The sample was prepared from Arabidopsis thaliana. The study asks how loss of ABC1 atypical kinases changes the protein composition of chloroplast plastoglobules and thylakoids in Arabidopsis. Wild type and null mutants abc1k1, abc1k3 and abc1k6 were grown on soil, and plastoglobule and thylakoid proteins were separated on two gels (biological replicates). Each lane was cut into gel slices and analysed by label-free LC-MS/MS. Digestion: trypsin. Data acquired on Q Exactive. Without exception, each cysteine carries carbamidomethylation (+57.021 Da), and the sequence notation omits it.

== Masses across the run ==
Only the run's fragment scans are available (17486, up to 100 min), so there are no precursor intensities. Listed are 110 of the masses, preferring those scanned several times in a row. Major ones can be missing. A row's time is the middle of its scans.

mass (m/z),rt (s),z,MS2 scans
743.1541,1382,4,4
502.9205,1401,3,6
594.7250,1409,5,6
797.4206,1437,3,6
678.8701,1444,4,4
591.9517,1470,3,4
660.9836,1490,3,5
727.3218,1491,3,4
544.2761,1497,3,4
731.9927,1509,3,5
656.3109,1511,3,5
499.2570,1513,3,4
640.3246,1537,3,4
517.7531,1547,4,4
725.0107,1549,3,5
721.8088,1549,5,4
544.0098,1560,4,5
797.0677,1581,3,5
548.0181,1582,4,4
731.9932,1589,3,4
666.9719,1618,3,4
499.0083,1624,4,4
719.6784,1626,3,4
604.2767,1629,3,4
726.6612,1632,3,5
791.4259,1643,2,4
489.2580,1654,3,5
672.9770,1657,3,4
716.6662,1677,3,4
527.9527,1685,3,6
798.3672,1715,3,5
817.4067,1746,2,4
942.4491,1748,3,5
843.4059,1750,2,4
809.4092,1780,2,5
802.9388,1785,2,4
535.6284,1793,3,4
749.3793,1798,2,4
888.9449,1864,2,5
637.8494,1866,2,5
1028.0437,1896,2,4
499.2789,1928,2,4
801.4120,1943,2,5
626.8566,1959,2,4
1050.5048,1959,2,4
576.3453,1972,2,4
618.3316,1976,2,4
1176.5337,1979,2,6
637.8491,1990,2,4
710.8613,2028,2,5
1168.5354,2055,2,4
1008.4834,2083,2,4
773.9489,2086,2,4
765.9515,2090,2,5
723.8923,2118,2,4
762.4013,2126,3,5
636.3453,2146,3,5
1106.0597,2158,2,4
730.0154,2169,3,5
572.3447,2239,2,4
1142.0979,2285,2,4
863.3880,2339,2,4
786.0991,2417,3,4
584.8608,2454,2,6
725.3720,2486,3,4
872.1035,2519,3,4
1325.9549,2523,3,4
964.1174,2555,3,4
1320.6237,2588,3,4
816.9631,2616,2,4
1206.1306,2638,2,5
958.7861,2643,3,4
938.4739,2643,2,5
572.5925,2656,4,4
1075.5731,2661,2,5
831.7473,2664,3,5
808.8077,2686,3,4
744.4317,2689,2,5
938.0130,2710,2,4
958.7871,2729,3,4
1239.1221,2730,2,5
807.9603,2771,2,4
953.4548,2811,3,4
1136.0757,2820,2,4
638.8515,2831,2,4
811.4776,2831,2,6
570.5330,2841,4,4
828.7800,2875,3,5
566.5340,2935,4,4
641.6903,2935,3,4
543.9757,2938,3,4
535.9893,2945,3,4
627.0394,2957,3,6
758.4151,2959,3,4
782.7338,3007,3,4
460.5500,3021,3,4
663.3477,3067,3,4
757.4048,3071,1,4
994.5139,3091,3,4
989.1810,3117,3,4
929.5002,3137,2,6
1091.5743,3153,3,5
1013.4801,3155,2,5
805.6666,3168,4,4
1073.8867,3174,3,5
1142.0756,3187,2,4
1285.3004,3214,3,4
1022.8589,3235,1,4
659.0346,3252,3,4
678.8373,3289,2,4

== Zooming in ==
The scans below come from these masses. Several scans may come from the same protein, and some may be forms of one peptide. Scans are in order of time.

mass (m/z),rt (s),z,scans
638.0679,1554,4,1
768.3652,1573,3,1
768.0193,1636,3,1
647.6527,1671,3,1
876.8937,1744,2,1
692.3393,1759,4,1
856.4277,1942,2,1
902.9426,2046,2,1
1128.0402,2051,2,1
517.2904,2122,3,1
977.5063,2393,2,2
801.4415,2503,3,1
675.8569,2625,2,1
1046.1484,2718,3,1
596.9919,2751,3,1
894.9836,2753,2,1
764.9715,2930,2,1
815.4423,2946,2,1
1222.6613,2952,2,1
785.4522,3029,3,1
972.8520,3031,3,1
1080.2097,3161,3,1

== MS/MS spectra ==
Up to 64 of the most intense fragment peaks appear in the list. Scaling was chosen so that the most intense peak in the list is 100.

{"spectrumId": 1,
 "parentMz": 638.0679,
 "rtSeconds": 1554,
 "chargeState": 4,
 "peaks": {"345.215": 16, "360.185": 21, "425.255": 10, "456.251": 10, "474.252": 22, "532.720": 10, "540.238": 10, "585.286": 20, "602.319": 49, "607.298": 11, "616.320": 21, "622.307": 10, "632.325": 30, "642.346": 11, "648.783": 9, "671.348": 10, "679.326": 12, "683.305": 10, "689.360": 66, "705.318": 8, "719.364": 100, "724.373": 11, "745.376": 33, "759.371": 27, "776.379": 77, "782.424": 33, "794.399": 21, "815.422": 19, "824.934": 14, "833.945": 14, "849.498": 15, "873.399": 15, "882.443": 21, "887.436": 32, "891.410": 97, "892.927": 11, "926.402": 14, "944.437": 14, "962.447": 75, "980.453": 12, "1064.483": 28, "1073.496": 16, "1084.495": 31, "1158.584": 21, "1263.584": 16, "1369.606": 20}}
Marked peaks:
mz,ion
345.215,y3 +TPK
474.252,y4 +E
602.319,y5 +Q
689.360,y6 +S
776.379,y7 +S
891.410,y8 +D
962.447,y9 +A
1263.584,y12 +DSV
683.305,y19^3
1158.584,b10
794.399,b14^2
887.436,b16^2 +AD
456.251,y4-H2O
585.286,y5-NH3
671.348,y6-H2O
873.399,y8-H2O
944.437,y9-H2O
980.453,y18-NH3^2
1064.483,y20-NH3^2
Hits:
* LYKPANQEDVKDSVADSSQETPK (prob. 90%)
From: DUF676 domain-containing protein (Q9LU56)

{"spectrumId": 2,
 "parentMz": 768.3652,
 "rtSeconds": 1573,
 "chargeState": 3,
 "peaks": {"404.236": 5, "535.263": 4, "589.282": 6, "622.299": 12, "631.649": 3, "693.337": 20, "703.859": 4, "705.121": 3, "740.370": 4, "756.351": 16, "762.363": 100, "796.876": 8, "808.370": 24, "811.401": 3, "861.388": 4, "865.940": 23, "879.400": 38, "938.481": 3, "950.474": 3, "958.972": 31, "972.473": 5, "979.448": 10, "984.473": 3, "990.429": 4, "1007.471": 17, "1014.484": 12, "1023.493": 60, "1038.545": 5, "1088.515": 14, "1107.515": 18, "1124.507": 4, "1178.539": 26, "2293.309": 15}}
Marked peaks:
mz,ion
535.263,y5
622.299,y6 +S
693.337,y7 +A
808.370,y8 +D
879.400,y9 +A
1007.471,y10 +Q
865.940,y17^2
958.972,y19^2 +GE
1023.493,y20^2 +E
861.388,y9-H2O
990.429,y10-NH3
950.474,y19-NH3^2
1014.484,y20-H2O^2
979.448,b9-NH3
1107.515,b10-NH3
1178.539,b11-NH3
589.282,b11-H2O^2
796.876,b15-H2O^2
762.363,prec-H2O^3
Hits:
* QEEGEGRPLQATQADASMGATR (prob. 90%)
From: Cell division protein FtsZ homolog 2-2, chloroplastic (FTSZ2-2, Q9LXJ0)

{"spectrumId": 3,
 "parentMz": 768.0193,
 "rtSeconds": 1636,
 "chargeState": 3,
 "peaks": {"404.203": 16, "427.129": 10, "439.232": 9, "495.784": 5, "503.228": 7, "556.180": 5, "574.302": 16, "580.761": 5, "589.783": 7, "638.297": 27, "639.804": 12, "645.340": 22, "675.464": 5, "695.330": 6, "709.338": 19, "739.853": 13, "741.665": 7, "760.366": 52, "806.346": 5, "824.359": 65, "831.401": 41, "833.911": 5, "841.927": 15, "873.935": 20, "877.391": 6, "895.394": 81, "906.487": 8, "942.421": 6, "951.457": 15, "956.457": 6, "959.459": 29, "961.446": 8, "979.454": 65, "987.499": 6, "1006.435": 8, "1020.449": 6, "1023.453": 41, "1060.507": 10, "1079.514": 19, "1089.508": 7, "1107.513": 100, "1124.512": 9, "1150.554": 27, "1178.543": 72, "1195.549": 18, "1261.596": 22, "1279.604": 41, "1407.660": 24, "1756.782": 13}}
Marked peaks:
mz,ion
638.297,y6
709.338,y7 +A
824.359,y8 +D
895.394,y9 +A
1023.453,y10 +Q
1124.512,y11 +T
1195.549,y12 +A
873.935,y17^2
556.180,b5
979.454,b9
1107.513,b10 +Q
1178.543,b11 +A
589.783,b11^2
1279.604,b12 +T
1407.660,b13 +Q
739.853,b14^2 +A
574.302,y6-CH4SO
645.340,y7-CH4SO
760.366,y8-CH4SO
806.346,y8-H2O
831.401,y9-CH4SO
877.391,y9-H2O
959.459,y10-CH4SO
1006.435,y10-NH3
503.228,y10-H2O^2
1060.507,y11-CH4SO
961.446,b9-H2O
1089.508,b10-H2O
580.761,b11-H2O^2
1261.596,b12-H2O
695.330,b13-H2O^2
951.457,a9
1079.514,a10
1150.554,a11
Hits:
* (pyro)-QEEGEGRPLQATQADASM(ox)GATR (prob. 90%)
From: Cell division protein FtsZ homolog 2-2, chloroplastic (FTSZ2-2, Q9LXJ0)

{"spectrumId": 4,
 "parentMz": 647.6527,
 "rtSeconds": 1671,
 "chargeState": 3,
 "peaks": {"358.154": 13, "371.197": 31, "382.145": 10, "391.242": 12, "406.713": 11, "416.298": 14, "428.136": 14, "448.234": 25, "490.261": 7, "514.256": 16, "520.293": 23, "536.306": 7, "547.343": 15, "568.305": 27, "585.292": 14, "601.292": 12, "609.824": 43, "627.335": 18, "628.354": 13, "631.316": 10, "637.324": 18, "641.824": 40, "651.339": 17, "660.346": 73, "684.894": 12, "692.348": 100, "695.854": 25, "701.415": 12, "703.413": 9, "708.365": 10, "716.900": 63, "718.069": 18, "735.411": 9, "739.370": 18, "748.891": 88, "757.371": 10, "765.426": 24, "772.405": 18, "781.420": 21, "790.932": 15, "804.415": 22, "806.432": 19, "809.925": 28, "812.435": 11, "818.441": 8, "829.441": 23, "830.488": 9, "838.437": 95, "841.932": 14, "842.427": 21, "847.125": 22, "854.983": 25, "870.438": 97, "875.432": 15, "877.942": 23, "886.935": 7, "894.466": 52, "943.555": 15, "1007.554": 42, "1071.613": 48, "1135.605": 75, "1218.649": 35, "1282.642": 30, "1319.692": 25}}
Marked peaks:
mz,ion
637.324,y5
765.426,y6 +K
894.466,y7 +E
1007.554,y8 +I
1135.605,y10 +GA
568.305,y10^2
1282.642,y11 +M(ox)
641.824,y11^2
692.348,y12^2 +T
748.891,y13^2 +L
841.932,y15^2 +GE
870.438,y16^2 +G
943.555,y8-CH4SO
1071.613,y10-CH4SO
536.306,y10-CH4SO^2
1218.649,y11-CH4SO
609.824,y11-CH4SO^2
1319.692,y12-CH4SO
660.346,y12-CH4SO^2
804.415,y14-H2O^2
809.925,y15-CH4SO^2
838.437,y16-CH4SO^2
428.136,b5-NH3
842.427,y15^2 iso1
Hits:
* SNGGELTM(ox)GAIEKM(ox)ELTK (prob. 99%)
From: Allene oxide synthase, chloroplastic (CYP74A, Q96242)

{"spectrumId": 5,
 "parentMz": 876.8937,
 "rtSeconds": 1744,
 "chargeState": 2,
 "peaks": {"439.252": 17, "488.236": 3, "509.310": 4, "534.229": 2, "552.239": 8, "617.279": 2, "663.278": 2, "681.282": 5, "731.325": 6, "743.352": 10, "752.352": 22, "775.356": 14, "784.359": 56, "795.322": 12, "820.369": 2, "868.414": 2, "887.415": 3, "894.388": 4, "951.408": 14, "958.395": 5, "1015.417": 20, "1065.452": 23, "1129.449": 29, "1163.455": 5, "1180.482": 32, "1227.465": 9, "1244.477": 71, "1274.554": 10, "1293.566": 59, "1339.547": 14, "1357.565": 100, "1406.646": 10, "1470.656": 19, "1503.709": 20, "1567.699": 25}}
Marked peaks:
mz,ion
552.239,y4
681.282,y5 +E
795.322,y6 +N
958.395,y7 +Y
1015.417,y8 +G
1129.449,y9 +N
1244.477,y10 +D
1357.565,y11 +L
1470.656,y12 +I
1567.699,y13 +P
784.359,y13^2
509.310,b5
488.236,y4-CH4SO
534.229,y4-H2O
617.279,y5-CH4SO
663.278,y5-H2O
731.325,y6-CH4SO
894.388,y7-CH4SO
951.408,y8-CH4SO
1065.452,y9-CH4SO
1180.482,y10-CH4SO
1227.465,y10-NH3
1293.566,y11-CH4SO
1339.547,y11-H2O
1406.646,y12-CH4SO
1503.709,y13-CH4SO
752.352,y13-CH4SO^2
775.356,y13-H2O^2
Hits:
* NAPILDNGYNEEEM(ox)K (prob. 99%)
From: aspartate-semialdehyde dehydrogenase (Q9LQU9)

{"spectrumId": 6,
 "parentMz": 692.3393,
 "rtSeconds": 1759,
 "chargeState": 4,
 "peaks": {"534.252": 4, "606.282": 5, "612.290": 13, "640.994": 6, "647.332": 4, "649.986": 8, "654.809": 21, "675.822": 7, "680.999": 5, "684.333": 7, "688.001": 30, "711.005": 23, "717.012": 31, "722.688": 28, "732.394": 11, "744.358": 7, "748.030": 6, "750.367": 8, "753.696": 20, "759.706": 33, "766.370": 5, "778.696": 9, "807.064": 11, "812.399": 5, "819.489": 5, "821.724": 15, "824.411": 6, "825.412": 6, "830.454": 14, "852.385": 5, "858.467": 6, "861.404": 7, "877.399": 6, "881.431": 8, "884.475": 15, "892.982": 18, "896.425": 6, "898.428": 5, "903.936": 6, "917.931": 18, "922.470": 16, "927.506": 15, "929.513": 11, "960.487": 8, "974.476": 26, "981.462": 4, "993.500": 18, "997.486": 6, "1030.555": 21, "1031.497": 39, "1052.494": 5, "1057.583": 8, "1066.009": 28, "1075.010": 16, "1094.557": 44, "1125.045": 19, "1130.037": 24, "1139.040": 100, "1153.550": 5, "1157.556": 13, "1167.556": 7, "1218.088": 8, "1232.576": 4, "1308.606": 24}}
Marked peaks: -
Hits: no peptide assigned

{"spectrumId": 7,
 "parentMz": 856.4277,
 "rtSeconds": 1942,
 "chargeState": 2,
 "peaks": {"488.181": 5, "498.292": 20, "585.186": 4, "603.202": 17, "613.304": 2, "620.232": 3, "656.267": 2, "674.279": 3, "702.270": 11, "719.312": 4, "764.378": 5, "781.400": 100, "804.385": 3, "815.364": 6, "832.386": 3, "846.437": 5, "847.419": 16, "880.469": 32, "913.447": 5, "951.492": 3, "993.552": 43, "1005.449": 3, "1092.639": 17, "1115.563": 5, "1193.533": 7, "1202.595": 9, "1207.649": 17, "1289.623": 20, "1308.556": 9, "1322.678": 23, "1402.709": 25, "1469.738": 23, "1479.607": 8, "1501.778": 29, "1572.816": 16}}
Marked peaks:
mz,ion
613.304,y5
781.400,y7 +PA
880.469,y8 +V
993.552,y9 +L
1207.649,y11 +DV
1322.678,y12 +D
1469.738,y13 +F
620.232,b5
832.386,b7 +VL
764.378,y7-NH3
488.181,b4-NH3
603.202,b5-NH3
702.270,b6-NH3
815.364,b7-NH3
913.447,b8-H2O
847.419,prec-H2O^2
Hits:
* QNFDDVLVPADHVSR (prob. 99%)
From: Phenylalanine--tRNA ligase, chloroplastic/mitochondrial (At3g58140, Q94K73)

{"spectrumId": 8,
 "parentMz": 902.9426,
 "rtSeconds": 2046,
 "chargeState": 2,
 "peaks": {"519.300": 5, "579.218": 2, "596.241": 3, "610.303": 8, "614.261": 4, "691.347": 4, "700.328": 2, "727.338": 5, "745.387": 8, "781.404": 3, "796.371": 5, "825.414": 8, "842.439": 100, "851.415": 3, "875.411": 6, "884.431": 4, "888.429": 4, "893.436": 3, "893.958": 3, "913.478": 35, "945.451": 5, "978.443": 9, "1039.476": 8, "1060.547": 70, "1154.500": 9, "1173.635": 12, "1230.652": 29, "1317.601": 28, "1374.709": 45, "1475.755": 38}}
Marked peaks:
mz,ion
745.387,y7
842.439,y8 +P
913.478,y9 +A
1060.547,y10 +F
1173.635,y11 +I
1230.652,y12 +G
1374.709,y14 +GS
1475.755,y15 +T
825.414,y8-NH3
614.261,b7-H2O
727.338,b8-H2O
945.451,b10-H2O
Hits:
* NSQTGSGIFAPPEISGSR (prob. 90%)
From: Protein STRICTOSIDINE SYNTHASE-LIKE 10 (SSL10, Q4V3D9)

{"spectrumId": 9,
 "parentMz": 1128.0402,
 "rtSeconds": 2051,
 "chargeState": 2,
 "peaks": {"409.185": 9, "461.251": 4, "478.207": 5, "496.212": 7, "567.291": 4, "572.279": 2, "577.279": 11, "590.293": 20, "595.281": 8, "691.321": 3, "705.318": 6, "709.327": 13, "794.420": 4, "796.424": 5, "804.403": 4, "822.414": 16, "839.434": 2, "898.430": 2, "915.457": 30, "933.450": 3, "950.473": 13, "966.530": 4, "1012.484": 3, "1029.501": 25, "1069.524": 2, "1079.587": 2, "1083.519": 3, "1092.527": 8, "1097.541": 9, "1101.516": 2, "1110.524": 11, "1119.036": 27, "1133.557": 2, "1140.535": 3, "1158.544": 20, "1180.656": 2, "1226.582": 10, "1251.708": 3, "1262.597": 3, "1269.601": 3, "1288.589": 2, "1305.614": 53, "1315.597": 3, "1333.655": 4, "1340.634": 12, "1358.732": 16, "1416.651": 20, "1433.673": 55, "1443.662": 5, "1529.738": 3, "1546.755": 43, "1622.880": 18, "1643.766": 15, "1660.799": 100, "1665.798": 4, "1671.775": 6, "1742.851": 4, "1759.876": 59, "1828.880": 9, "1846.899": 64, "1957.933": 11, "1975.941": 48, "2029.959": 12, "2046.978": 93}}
Marked peaks:
mz,ion
461.251,y4
590.293,y5 +E
705.318,y6 +D
915.457,y8 +PL
1029.501,y9 +N
1158.544,y10 +E
1305.614,y11 +F
1433.673,y12 +Q
1546.755,y13 +L
1660.799,y14 +N
1759.876,y15 +V
1846.899,y16 +S
1975.941,y17 +E
2046.978,y18 +A
1092.527,y19^2 +H
409.185,b4
496.212,b5 +S
595.281,b6 +V
709.327,b7 +N
822.414,b8 +L
950.473,b9 +Q
1097.541,b10 +F
1226.582,b11 +E
1340.634,b12 +N
1665.798,b15 +PLD
572.279,y5-H2O
898.430,y8-NH3
1012.484,y9-NH3
1140.535,y10-H2O
1288.589,y11-NH3
1416.651,y12-NH3
1529.738,y13-NH3
1643.766,y14-NH3
1742.851,y15-NH3
1828.880,y16-H2O
1957.933,y17-H2O
2029.959,y18-NH3
1083.519,y19-H2O^2
478.207,b5-H2O
577.279,b6-H2O
691.321,b7-H2O
804.403,b8-H2O
933.450,b9-NH3
567.291,a6
794.420,a8
1119.036,prec-H2O^2
Hits:
* AHAESVNLQFENPLDENTAR (prob. 99%)
From: aspartate-semialdehyde dehydrogenase (Q9LQU9)

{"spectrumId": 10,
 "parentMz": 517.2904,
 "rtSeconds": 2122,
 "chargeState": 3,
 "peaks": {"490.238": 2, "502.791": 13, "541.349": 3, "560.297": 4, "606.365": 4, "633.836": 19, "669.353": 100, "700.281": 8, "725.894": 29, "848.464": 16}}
Marked peaks:
mz,ion
848.464,y8
502.791,y9^2 +R
560.297,y10^2 +D
633.836,y11^2 +F
669.353,y12^2 +A
725.894,y13^2 +L
490.238,internal AFDR
Hits:
* VLAFDRPAFGLTSR (prob. 90%)
From: Alpha/beta-Hydrolases superfamily protein (At3g10840, A4IJ41)

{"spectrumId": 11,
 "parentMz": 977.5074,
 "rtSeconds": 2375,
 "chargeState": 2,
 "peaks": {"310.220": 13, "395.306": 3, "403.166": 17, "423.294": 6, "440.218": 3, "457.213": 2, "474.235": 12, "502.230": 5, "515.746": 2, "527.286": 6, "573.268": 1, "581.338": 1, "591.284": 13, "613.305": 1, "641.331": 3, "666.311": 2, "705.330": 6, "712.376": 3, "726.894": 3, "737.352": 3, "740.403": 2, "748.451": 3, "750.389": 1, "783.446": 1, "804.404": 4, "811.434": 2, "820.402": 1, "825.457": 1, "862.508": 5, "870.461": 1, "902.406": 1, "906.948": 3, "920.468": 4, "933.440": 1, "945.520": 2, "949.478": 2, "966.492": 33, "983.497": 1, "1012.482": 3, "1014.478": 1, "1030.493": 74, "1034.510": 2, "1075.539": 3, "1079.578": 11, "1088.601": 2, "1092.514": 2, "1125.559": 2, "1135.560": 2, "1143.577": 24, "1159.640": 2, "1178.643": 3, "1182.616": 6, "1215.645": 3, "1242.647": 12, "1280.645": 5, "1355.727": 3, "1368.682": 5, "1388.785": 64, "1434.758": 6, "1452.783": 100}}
Marked peaks:
mz,ion
591.284,y5
705.330,y6 +N
804.404,y7 +V
933.440,y8 +E
1030.493,y9 +P
515.746,y9^2
1143.577,y10 +I
1242.647,y11 +V
1355.727,y12 +L
1452.783,y13 +P
726.894,y13^2
403.166,b4
502.230,b5 +V
712.376,b7 +PL
811.434,b8 +V
527.286,y5-CH4SO
573.268,y5-H2O
641.331,y6-CH4SO
966.492,y9-CH4SO
1012.482,y9-H2O
1079.578,y10-CH4SO
1125.559,y10-H2O
1178.643,y11-CH4SO
1388.785,y13-CH4SO
1434.758,y13-H2O
783.446,a8
440.218,internal PEVN
666.311,internal PEVNPE
Hits:
* MVDGVPLVIPEVNPEAM(ox)K (prob. 99%)
From: aspartate-semialdehyde dehydrogenase (Q9LQU9)

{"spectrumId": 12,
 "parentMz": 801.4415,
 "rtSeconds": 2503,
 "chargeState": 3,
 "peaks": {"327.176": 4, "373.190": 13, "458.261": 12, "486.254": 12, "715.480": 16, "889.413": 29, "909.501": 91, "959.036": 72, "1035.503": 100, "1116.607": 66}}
Marked peaks:
mz,ion
715.480,y6
909.501,y17^2
959.036,y18^2 +V
1116.607,y21^2 +SDL
486.254,b5
458.261,a5
Hits:
* GLSDLVTDTDKASEAAILEVVKK (prob. 60%)
From: Phosphatase IMPL1, chloroplastic (IMPL1, Q94F00), if the peptide is right

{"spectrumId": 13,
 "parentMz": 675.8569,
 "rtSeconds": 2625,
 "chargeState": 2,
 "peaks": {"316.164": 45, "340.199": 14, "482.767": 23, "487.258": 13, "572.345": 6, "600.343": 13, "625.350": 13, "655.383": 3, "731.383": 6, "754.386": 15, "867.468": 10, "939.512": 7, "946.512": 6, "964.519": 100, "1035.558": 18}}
Marked peaks:
mz,ion
625.350,y5
754.386,y6 +E
867.468,y7 +L
964.519,y8 +P
482.767,y8^2
1035.558,y9 +A
946.512,y8-H2O
487.258,internal PLEF
600.343,internal PLEFL
731.383,internal PLEFLM
Hits:
* SDLAPLEFLMSK (prob. 90%)
From: Chaperone protein dnaJ C76, chloroplastic (DJC76, Q9FMX6)

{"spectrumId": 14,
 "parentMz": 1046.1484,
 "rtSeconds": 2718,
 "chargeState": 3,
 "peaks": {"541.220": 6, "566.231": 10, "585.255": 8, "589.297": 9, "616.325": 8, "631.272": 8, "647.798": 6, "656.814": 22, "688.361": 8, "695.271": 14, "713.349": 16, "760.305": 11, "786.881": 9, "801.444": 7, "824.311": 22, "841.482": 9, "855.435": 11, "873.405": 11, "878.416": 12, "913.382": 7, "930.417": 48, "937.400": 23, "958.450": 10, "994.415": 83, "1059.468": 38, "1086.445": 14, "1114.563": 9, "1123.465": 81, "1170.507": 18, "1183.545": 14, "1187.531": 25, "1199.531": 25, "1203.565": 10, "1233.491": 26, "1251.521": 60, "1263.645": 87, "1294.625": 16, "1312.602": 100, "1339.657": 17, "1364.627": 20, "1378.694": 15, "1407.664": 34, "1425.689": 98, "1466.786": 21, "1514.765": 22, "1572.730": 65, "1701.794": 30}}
Marked peaks:
mz,ion
566.231,y4
695.271,y5 +E
824.311,y6 +E
937.400,y7 +L
994.415,y8 +G
1123.465,y9 +E
1251.521,y10 +Q
1086.445,b11
1199.531,b12 +L
1312.602,b13 +L
656.814,b13^2
1425.689,b14 +L
713.349,b14^2
1572.730,b15 +F
786.881,b15^2
1701.794,b16 +E
631.272,y5-CH4SO
930.417,y8-CH4SO
1059.468,y9-CH4SO
1233.491,y10-H2O
647.798,b13-H2O^2
1407.664,b14-H2O
Hits:
* EADTSASTGHELLLFEALQEGLEEEM(ox)DR (prob. 90%)
From: Pyruvate dehydrogenase E1 component subunit beta-2, chloroplastic (PDH-E1 BETA, Q9C6Z3)

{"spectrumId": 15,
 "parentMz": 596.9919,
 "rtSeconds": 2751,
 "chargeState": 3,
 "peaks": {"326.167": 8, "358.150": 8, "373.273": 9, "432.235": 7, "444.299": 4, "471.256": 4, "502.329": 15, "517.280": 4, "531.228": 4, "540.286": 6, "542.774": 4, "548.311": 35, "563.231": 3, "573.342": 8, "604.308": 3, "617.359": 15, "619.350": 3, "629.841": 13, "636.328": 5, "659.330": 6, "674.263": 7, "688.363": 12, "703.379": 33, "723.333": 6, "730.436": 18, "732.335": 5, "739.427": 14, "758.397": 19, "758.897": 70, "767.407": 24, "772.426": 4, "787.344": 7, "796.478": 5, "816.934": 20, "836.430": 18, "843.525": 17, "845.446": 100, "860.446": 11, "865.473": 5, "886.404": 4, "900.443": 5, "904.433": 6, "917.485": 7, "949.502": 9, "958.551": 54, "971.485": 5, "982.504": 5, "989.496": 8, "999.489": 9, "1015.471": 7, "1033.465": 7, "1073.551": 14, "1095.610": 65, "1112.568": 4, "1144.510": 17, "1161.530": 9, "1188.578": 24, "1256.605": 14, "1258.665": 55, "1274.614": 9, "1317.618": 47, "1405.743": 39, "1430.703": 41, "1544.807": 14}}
Marked peaks:
mz,ion
502.329,y4
617.359,y5 +D
730.436,y6 +I
843.525,y7 +L
958.551,y8 +D
1095.610,y9 +H
548.311,y9^2
1258.665,y10 +Y
629.841,y10^2
1405.743,y11 +F
703.379,y11^2
767.407,y12^2 +Q
816.934,y13^2 +V
845.446,y14^2 +G
471.256,y8-NH3^2
758.397,y12-H2O^2
758.897,y12-NH3^2
836.430,y14-H2O^2
563.231,internal FYHD
Hits:
* VGVQFYHDLIDELLK (prob. 99%)
From: Beta-D-glucopyranosyl abscisate beta-glucosidase (BGLU18, Q9SE50)

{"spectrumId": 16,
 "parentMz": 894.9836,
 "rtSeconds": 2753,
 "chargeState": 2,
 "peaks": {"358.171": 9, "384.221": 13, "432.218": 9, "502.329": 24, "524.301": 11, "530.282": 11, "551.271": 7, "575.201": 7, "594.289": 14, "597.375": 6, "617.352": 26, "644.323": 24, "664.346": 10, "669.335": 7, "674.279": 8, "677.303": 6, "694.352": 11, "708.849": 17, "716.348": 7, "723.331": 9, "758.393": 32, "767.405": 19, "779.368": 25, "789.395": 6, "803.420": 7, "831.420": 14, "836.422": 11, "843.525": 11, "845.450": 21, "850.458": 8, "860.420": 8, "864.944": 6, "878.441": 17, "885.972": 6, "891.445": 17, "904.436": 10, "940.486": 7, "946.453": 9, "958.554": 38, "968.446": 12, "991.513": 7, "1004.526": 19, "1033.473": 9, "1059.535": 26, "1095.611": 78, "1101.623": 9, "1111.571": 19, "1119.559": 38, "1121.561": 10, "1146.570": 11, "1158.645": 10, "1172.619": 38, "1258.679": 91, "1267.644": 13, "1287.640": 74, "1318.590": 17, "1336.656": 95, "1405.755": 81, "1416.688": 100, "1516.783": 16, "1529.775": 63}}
The same neutral mass as scan 15, at another charge and at about the same time. Recurring here: scan 15's y5, y7, y8, y9, y10, y11, y12^2 and y14^2.
Marked peaks:
mz,ion
502.329,y4
617.352,y5 +D
843.525,y7 +LI
958.554,y8 +D
1095.611,y9 +H
1258.679,y10 +Y
1405.755,y11 +F
767.405,y12^2 +Q
845.450,y14^2 +GV
384.221,b4
694.352,b6 +FY
831.420,b7 +H
946.453,b8 +D
1059.535,b9 +L
1172.619,b10 +I
1287.640,b11 +D
644.323,b11^2
1416.688,b12 +E
708.849,b12^2
1529.775,b13 +L
1516.783,y12-NH3
758.393,y12-H2O^2
885.972,prec-H2O^2
Hits:
* VGVQFYHDLIDELLK (prob. 99%)
From: Beta-D-glucopyranosyl abscisate beta-glucosidase (BGLU18, Q9SE50)

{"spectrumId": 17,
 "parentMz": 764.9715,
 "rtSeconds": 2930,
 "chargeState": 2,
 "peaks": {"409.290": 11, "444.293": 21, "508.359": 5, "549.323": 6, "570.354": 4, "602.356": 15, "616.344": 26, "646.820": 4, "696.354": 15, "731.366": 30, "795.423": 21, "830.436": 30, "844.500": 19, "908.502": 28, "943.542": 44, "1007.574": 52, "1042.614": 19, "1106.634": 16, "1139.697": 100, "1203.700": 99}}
Marked peaks:
mz,ion
549.323,y4
696.354,y5 +M(ox)
795.423,y6 +V
908.502,y7 +L
1007.574,y8 +V
1106.634,y9 +V
1203.700,y10 +P
602.356,y10^2
1139.697,y10-CH4SO
570.354,y10-CH4SO^2
Hits:
* LLVPVVLVM(ox)IFNR (prob. 99%)
From: Protein CONSERVED ONLY IN THE GREEN LINEAGE 160, chloroplastic (CGL160, O82279)

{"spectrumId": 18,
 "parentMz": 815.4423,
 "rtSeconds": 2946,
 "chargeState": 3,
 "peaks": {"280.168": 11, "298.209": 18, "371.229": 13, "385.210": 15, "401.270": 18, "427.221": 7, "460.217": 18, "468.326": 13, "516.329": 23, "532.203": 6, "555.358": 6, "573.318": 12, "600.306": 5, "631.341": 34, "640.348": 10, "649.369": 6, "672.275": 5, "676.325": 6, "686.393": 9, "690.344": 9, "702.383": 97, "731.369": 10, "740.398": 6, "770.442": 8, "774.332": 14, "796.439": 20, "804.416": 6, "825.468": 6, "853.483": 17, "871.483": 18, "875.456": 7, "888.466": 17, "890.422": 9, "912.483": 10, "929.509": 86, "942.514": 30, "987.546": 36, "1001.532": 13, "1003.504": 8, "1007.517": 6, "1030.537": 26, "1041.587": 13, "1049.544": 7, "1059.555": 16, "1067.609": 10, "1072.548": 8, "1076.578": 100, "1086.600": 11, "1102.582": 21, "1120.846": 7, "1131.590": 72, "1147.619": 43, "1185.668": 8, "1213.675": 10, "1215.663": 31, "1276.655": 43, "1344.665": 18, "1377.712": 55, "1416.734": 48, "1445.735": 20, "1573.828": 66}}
Marked peaks:
mz,ion
631.341,y5
702.383,y6 +A
929.509,y8 +NL
1076.578,y9 +F
1147.619,y10 +A
1276.655,y11 +E
1377.712,y12 +T
1573.828,y14 +PV
298.209,b3 +LLA
468.326,b5 +AV
555.358,b6 +S
770.442,b8 +QS
871.483,b9 +T
1067.609,b11 +PV
912.483,y8-NH3
1059.555,y9-NH3
853.483,b9-H2O
385.210,internal STPV
427.221,internal PVTE
Hits:
* LLAAVSQSTPVTEAFNLADDILR (prob. 99%)
From: Cell division protein FtsZ homolog 2-2, chloroplastic (FTSZ2-2, Q9LXJ0)

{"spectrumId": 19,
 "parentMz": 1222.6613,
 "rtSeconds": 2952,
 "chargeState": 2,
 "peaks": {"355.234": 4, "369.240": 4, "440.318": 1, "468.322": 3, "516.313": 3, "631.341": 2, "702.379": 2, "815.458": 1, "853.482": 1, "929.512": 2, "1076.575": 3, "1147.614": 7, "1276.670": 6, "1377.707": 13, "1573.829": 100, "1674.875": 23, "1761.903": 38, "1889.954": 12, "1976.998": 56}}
Same neutral mass as scan 18, at another charge and at about the same time. Recurring here: scan 18's y5, y6, y8, y9, y10, y11, y12 and y14.
Marked peaks:
mz,ion
516.313,y4
631.341,y5 +D
702.379,y6 +A
815.458,y7 +L
929.512,y8 +N
1076.575,y9 +F
1147.614,y10 +A
1276.670,y11 +E
1377.707,y12 +T
1573.829,y14 +PV
1674.875,y15 +T
1761.903,y16 +S
1889.954,y17 +Q
1976.998,y18 +S
468.322,b5
853.482,b9-H2O
355.234,internal LAAV
Hits:
* LLAAVSQSTPVTEAFNLADDILR (prob. 99%)
From: Cell division protein FtsZ homolog 2-2, chloroplastic (FTSZ2-2, Q9LXJ0)

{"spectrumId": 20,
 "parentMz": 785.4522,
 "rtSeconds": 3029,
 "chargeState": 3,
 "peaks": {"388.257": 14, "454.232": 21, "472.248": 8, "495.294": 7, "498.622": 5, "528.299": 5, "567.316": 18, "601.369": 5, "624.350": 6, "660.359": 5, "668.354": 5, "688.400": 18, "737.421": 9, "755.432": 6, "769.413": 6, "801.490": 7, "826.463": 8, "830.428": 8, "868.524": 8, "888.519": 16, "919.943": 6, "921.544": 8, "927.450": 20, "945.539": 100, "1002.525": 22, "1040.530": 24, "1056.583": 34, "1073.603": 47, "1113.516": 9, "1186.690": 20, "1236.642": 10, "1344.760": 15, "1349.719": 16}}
Marked peaks:
mz,ion
388.257,y4
601.369,y6 +NV
688.400,y7 +S
801.490,y8 +L
888.519,y9 +S
945.539,y10 +G
1073.603,y11 +Q
1186.690,y12 +L
1344.760,y14 +GT
472.248,b5
755.432,b8 +ILG
868.524,b9 +L
1056.583,y11-NH3
528.299,y11-H2O^2
454.232,b5-H2O
567.316,b6-H2O
737.421,b8-H2O
921.544,b10-H2O
Hits:
* AAELSILGLAAGTLQGSLSNVLAGK (prob. 99%)
From: Protein RETICULATA-RELATED 1, chloroplastic (AN1_LOCUS23219, A0A654G4D5)

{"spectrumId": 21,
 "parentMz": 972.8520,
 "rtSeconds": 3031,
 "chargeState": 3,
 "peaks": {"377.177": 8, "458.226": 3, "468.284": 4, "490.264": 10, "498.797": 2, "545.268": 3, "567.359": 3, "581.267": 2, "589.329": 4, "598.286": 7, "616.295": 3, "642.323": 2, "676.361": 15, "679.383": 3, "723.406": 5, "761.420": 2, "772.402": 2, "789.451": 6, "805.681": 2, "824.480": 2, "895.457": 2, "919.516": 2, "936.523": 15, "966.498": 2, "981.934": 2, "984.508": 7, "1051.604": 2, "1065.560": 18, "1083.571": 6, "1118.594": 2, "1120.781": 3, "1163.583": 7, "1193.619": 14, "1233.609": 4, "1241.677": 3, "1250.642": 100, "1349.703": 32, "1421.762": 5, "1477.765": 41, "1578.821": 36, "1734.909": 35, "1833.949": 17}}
Marked peaks:
mz,ion
377.177,y3 +SDR
490.264,y4 +L
589.329,y5 +V
676.361,y6 +S
789.451,y7 +L
936.523,y8 +F
1065.560,y9 +E
1193.619,y10 +Q
1250.642,y11 +G
1349.703,y12 +V
1477.765,y14 +GA
1578.821,y15 +T
1734.909,y17 +GV
1833.949,y18 +V
458.226,b4
616.295,b6 +SA
984.508,b10
1083.571,b11 +V
1233.609,y11-NH3
598.286,b6-H2O
895.457,b9-H2O
966.498,b10-H2O
1421.762,b15-H2O
468.284,internal PSLAV
Hits:
* SLQESAPSLAVVGVTGAVGQEFLSVLSDR (prob. 99%)
From: aspartate-semialdehyde dehydrogenase (Q9LQU9)

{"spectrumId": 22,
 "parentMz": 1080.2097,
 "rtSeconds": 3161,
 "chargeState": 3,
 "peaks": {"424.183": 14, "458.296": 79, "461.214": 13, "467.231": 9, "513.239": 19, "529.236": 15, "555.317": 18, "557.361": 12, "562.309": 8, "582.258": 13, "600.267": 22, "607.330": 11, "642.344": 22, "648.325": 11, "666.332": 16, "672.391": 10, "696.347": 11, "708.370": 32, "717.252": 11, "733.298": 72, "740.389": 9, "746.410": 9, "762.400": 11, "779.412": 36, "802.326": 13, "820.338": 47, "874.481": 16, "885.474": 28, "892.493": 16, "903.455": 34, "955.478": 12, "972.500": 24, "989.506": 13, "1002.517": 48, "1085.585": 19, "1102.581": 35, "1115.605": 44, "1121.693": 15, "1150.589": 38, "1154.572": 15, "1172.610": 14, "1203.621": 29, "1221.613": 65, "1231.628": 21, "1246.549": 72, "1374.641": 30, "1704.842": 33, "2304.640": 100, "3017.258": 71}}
Marked peaks:
mz,ion
733.298,y7
820.338,y8 +S
1246.549,y12
1374.641,y13 +K
708.370,b6
779.412,b7 +A
892.493,b8 +I
1150.589,b10 +EE
1221.613,b11 +A
802.326,y8-H2O
562.309,b5-H2O
874.481,b8-H2O
1203.621,b11-H2O
467.231,internal ATFF
600.267,internal PDTQAS
Hits:
* IATFFQAIEEAISITTQKPESISPDTQASD (prob. 90%)
From: Protein CONSERVED ONLY IN THE GREEN LINEAGE 160, chloroplastic (CGL160, O82279)

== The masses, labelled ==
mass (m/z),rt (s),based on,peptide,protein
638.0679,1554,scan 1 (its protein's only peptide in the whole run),LYKPANQEDVKDSVADSSQETPK,DUF676 domain-containing protein (Q9LU56) (rests on one peptide)
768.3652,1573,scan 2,QEEGEGRPLQATQADASMGATR,FTSZ2-2
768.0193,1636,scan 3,(pyro)-QEEGEGRPLQATQADASM(ox)GATR,FTSZ2-2
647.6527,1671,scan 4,SNGGELTM(ox)GAIEKM(ox)ELTK,CYP74A
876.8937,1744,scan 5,NAPILDNGYNEEEM(ox)K,aspartate-semialdehyde dehydrogenase (Q9LQU9)
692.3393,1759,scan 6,unknown,-
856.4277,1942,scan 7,QNFDDVLVPADHVSR,At3g58140
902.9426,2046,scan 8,NSQTGSGIFAPPEISGSR,SSL10
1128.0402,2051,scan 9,AHAESVNLQFENPLDENTAR,aspartate-semialdehyde dehydrogenase (Q9LQU9)
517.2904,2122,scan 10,VLAFDRPAFGLTSR,Alpha/beta-Hydrolases superfamily protein (A4IJ41)
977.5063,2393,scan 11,MVDGVPLVIPEVNPEAM(ox)K,aspartate-semialdehyde dehydrogenase (Q9LQU9)
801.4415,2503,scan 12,GLSDLVTDTDKASEAAILEVVKK (uncertain),"IMPL1, if the peptide is right"
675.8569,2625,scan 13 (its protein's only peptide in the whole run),SDLAPLEFLMSK,DJC76 (rests on one peptide)
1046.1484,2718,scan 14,EADTSASTGHELLLFEALQEGLEEEM(ox)DR,PDH-E1 BETA
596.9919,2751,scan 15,VGVQFYHDLIDELLK,BGLU18
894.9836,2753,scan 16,VGVQFYHDLIDELLK,BGLU18
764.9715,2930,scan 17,LLVPVVLVM(ox)IFNR,CGL160
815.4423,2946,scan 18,LLAAVSQSTPVTEAFNLADDILR,FTSZ2-2
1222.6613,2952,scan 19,LLAAVSQSTPVTEAFNLADDILR,FTSZ2-2
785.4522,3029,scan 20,AAELSILGLAAGTLQGSLSNVLAGK,"Protein RETICULATA-RELATED 1, chloroplastic (A0A654G4D5)"
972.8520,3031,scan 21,SLQESAPSLAVVGVTGAVGQEFLSVLSDR,aspartate-semialdehyde dehydrogenase (Q9LQU9)
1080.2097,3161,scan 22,IATFFQAIEEAISITTQKPESISPDTQASD,CGL160

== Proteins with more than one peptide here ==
- Scans 2, 3, 18 and 19: 2 peptides of Cell division protein FtsZ homolog 2-2, chloroplastic (FTSZ2-2, Q9LXJ0). These scans cover residues 274-296 and 423-444 of its 473 residues.
- Scans 5, 9, 11 and 21: 4 peptides of aspartate-semialdehyde dehydrogenase (Q9LQU9). These scans cover residues 356-384, 459-476, 563-577 and 637-656 of its 730 residues.
- Scans 17 and 22: 2 peptides of Protein CONSERVED ONLY IN THE GREEN LINEAGE 160, chloroplastic (CGL160, O82279). These scans cover residues 281-293 and 321-350 of its 350 residues.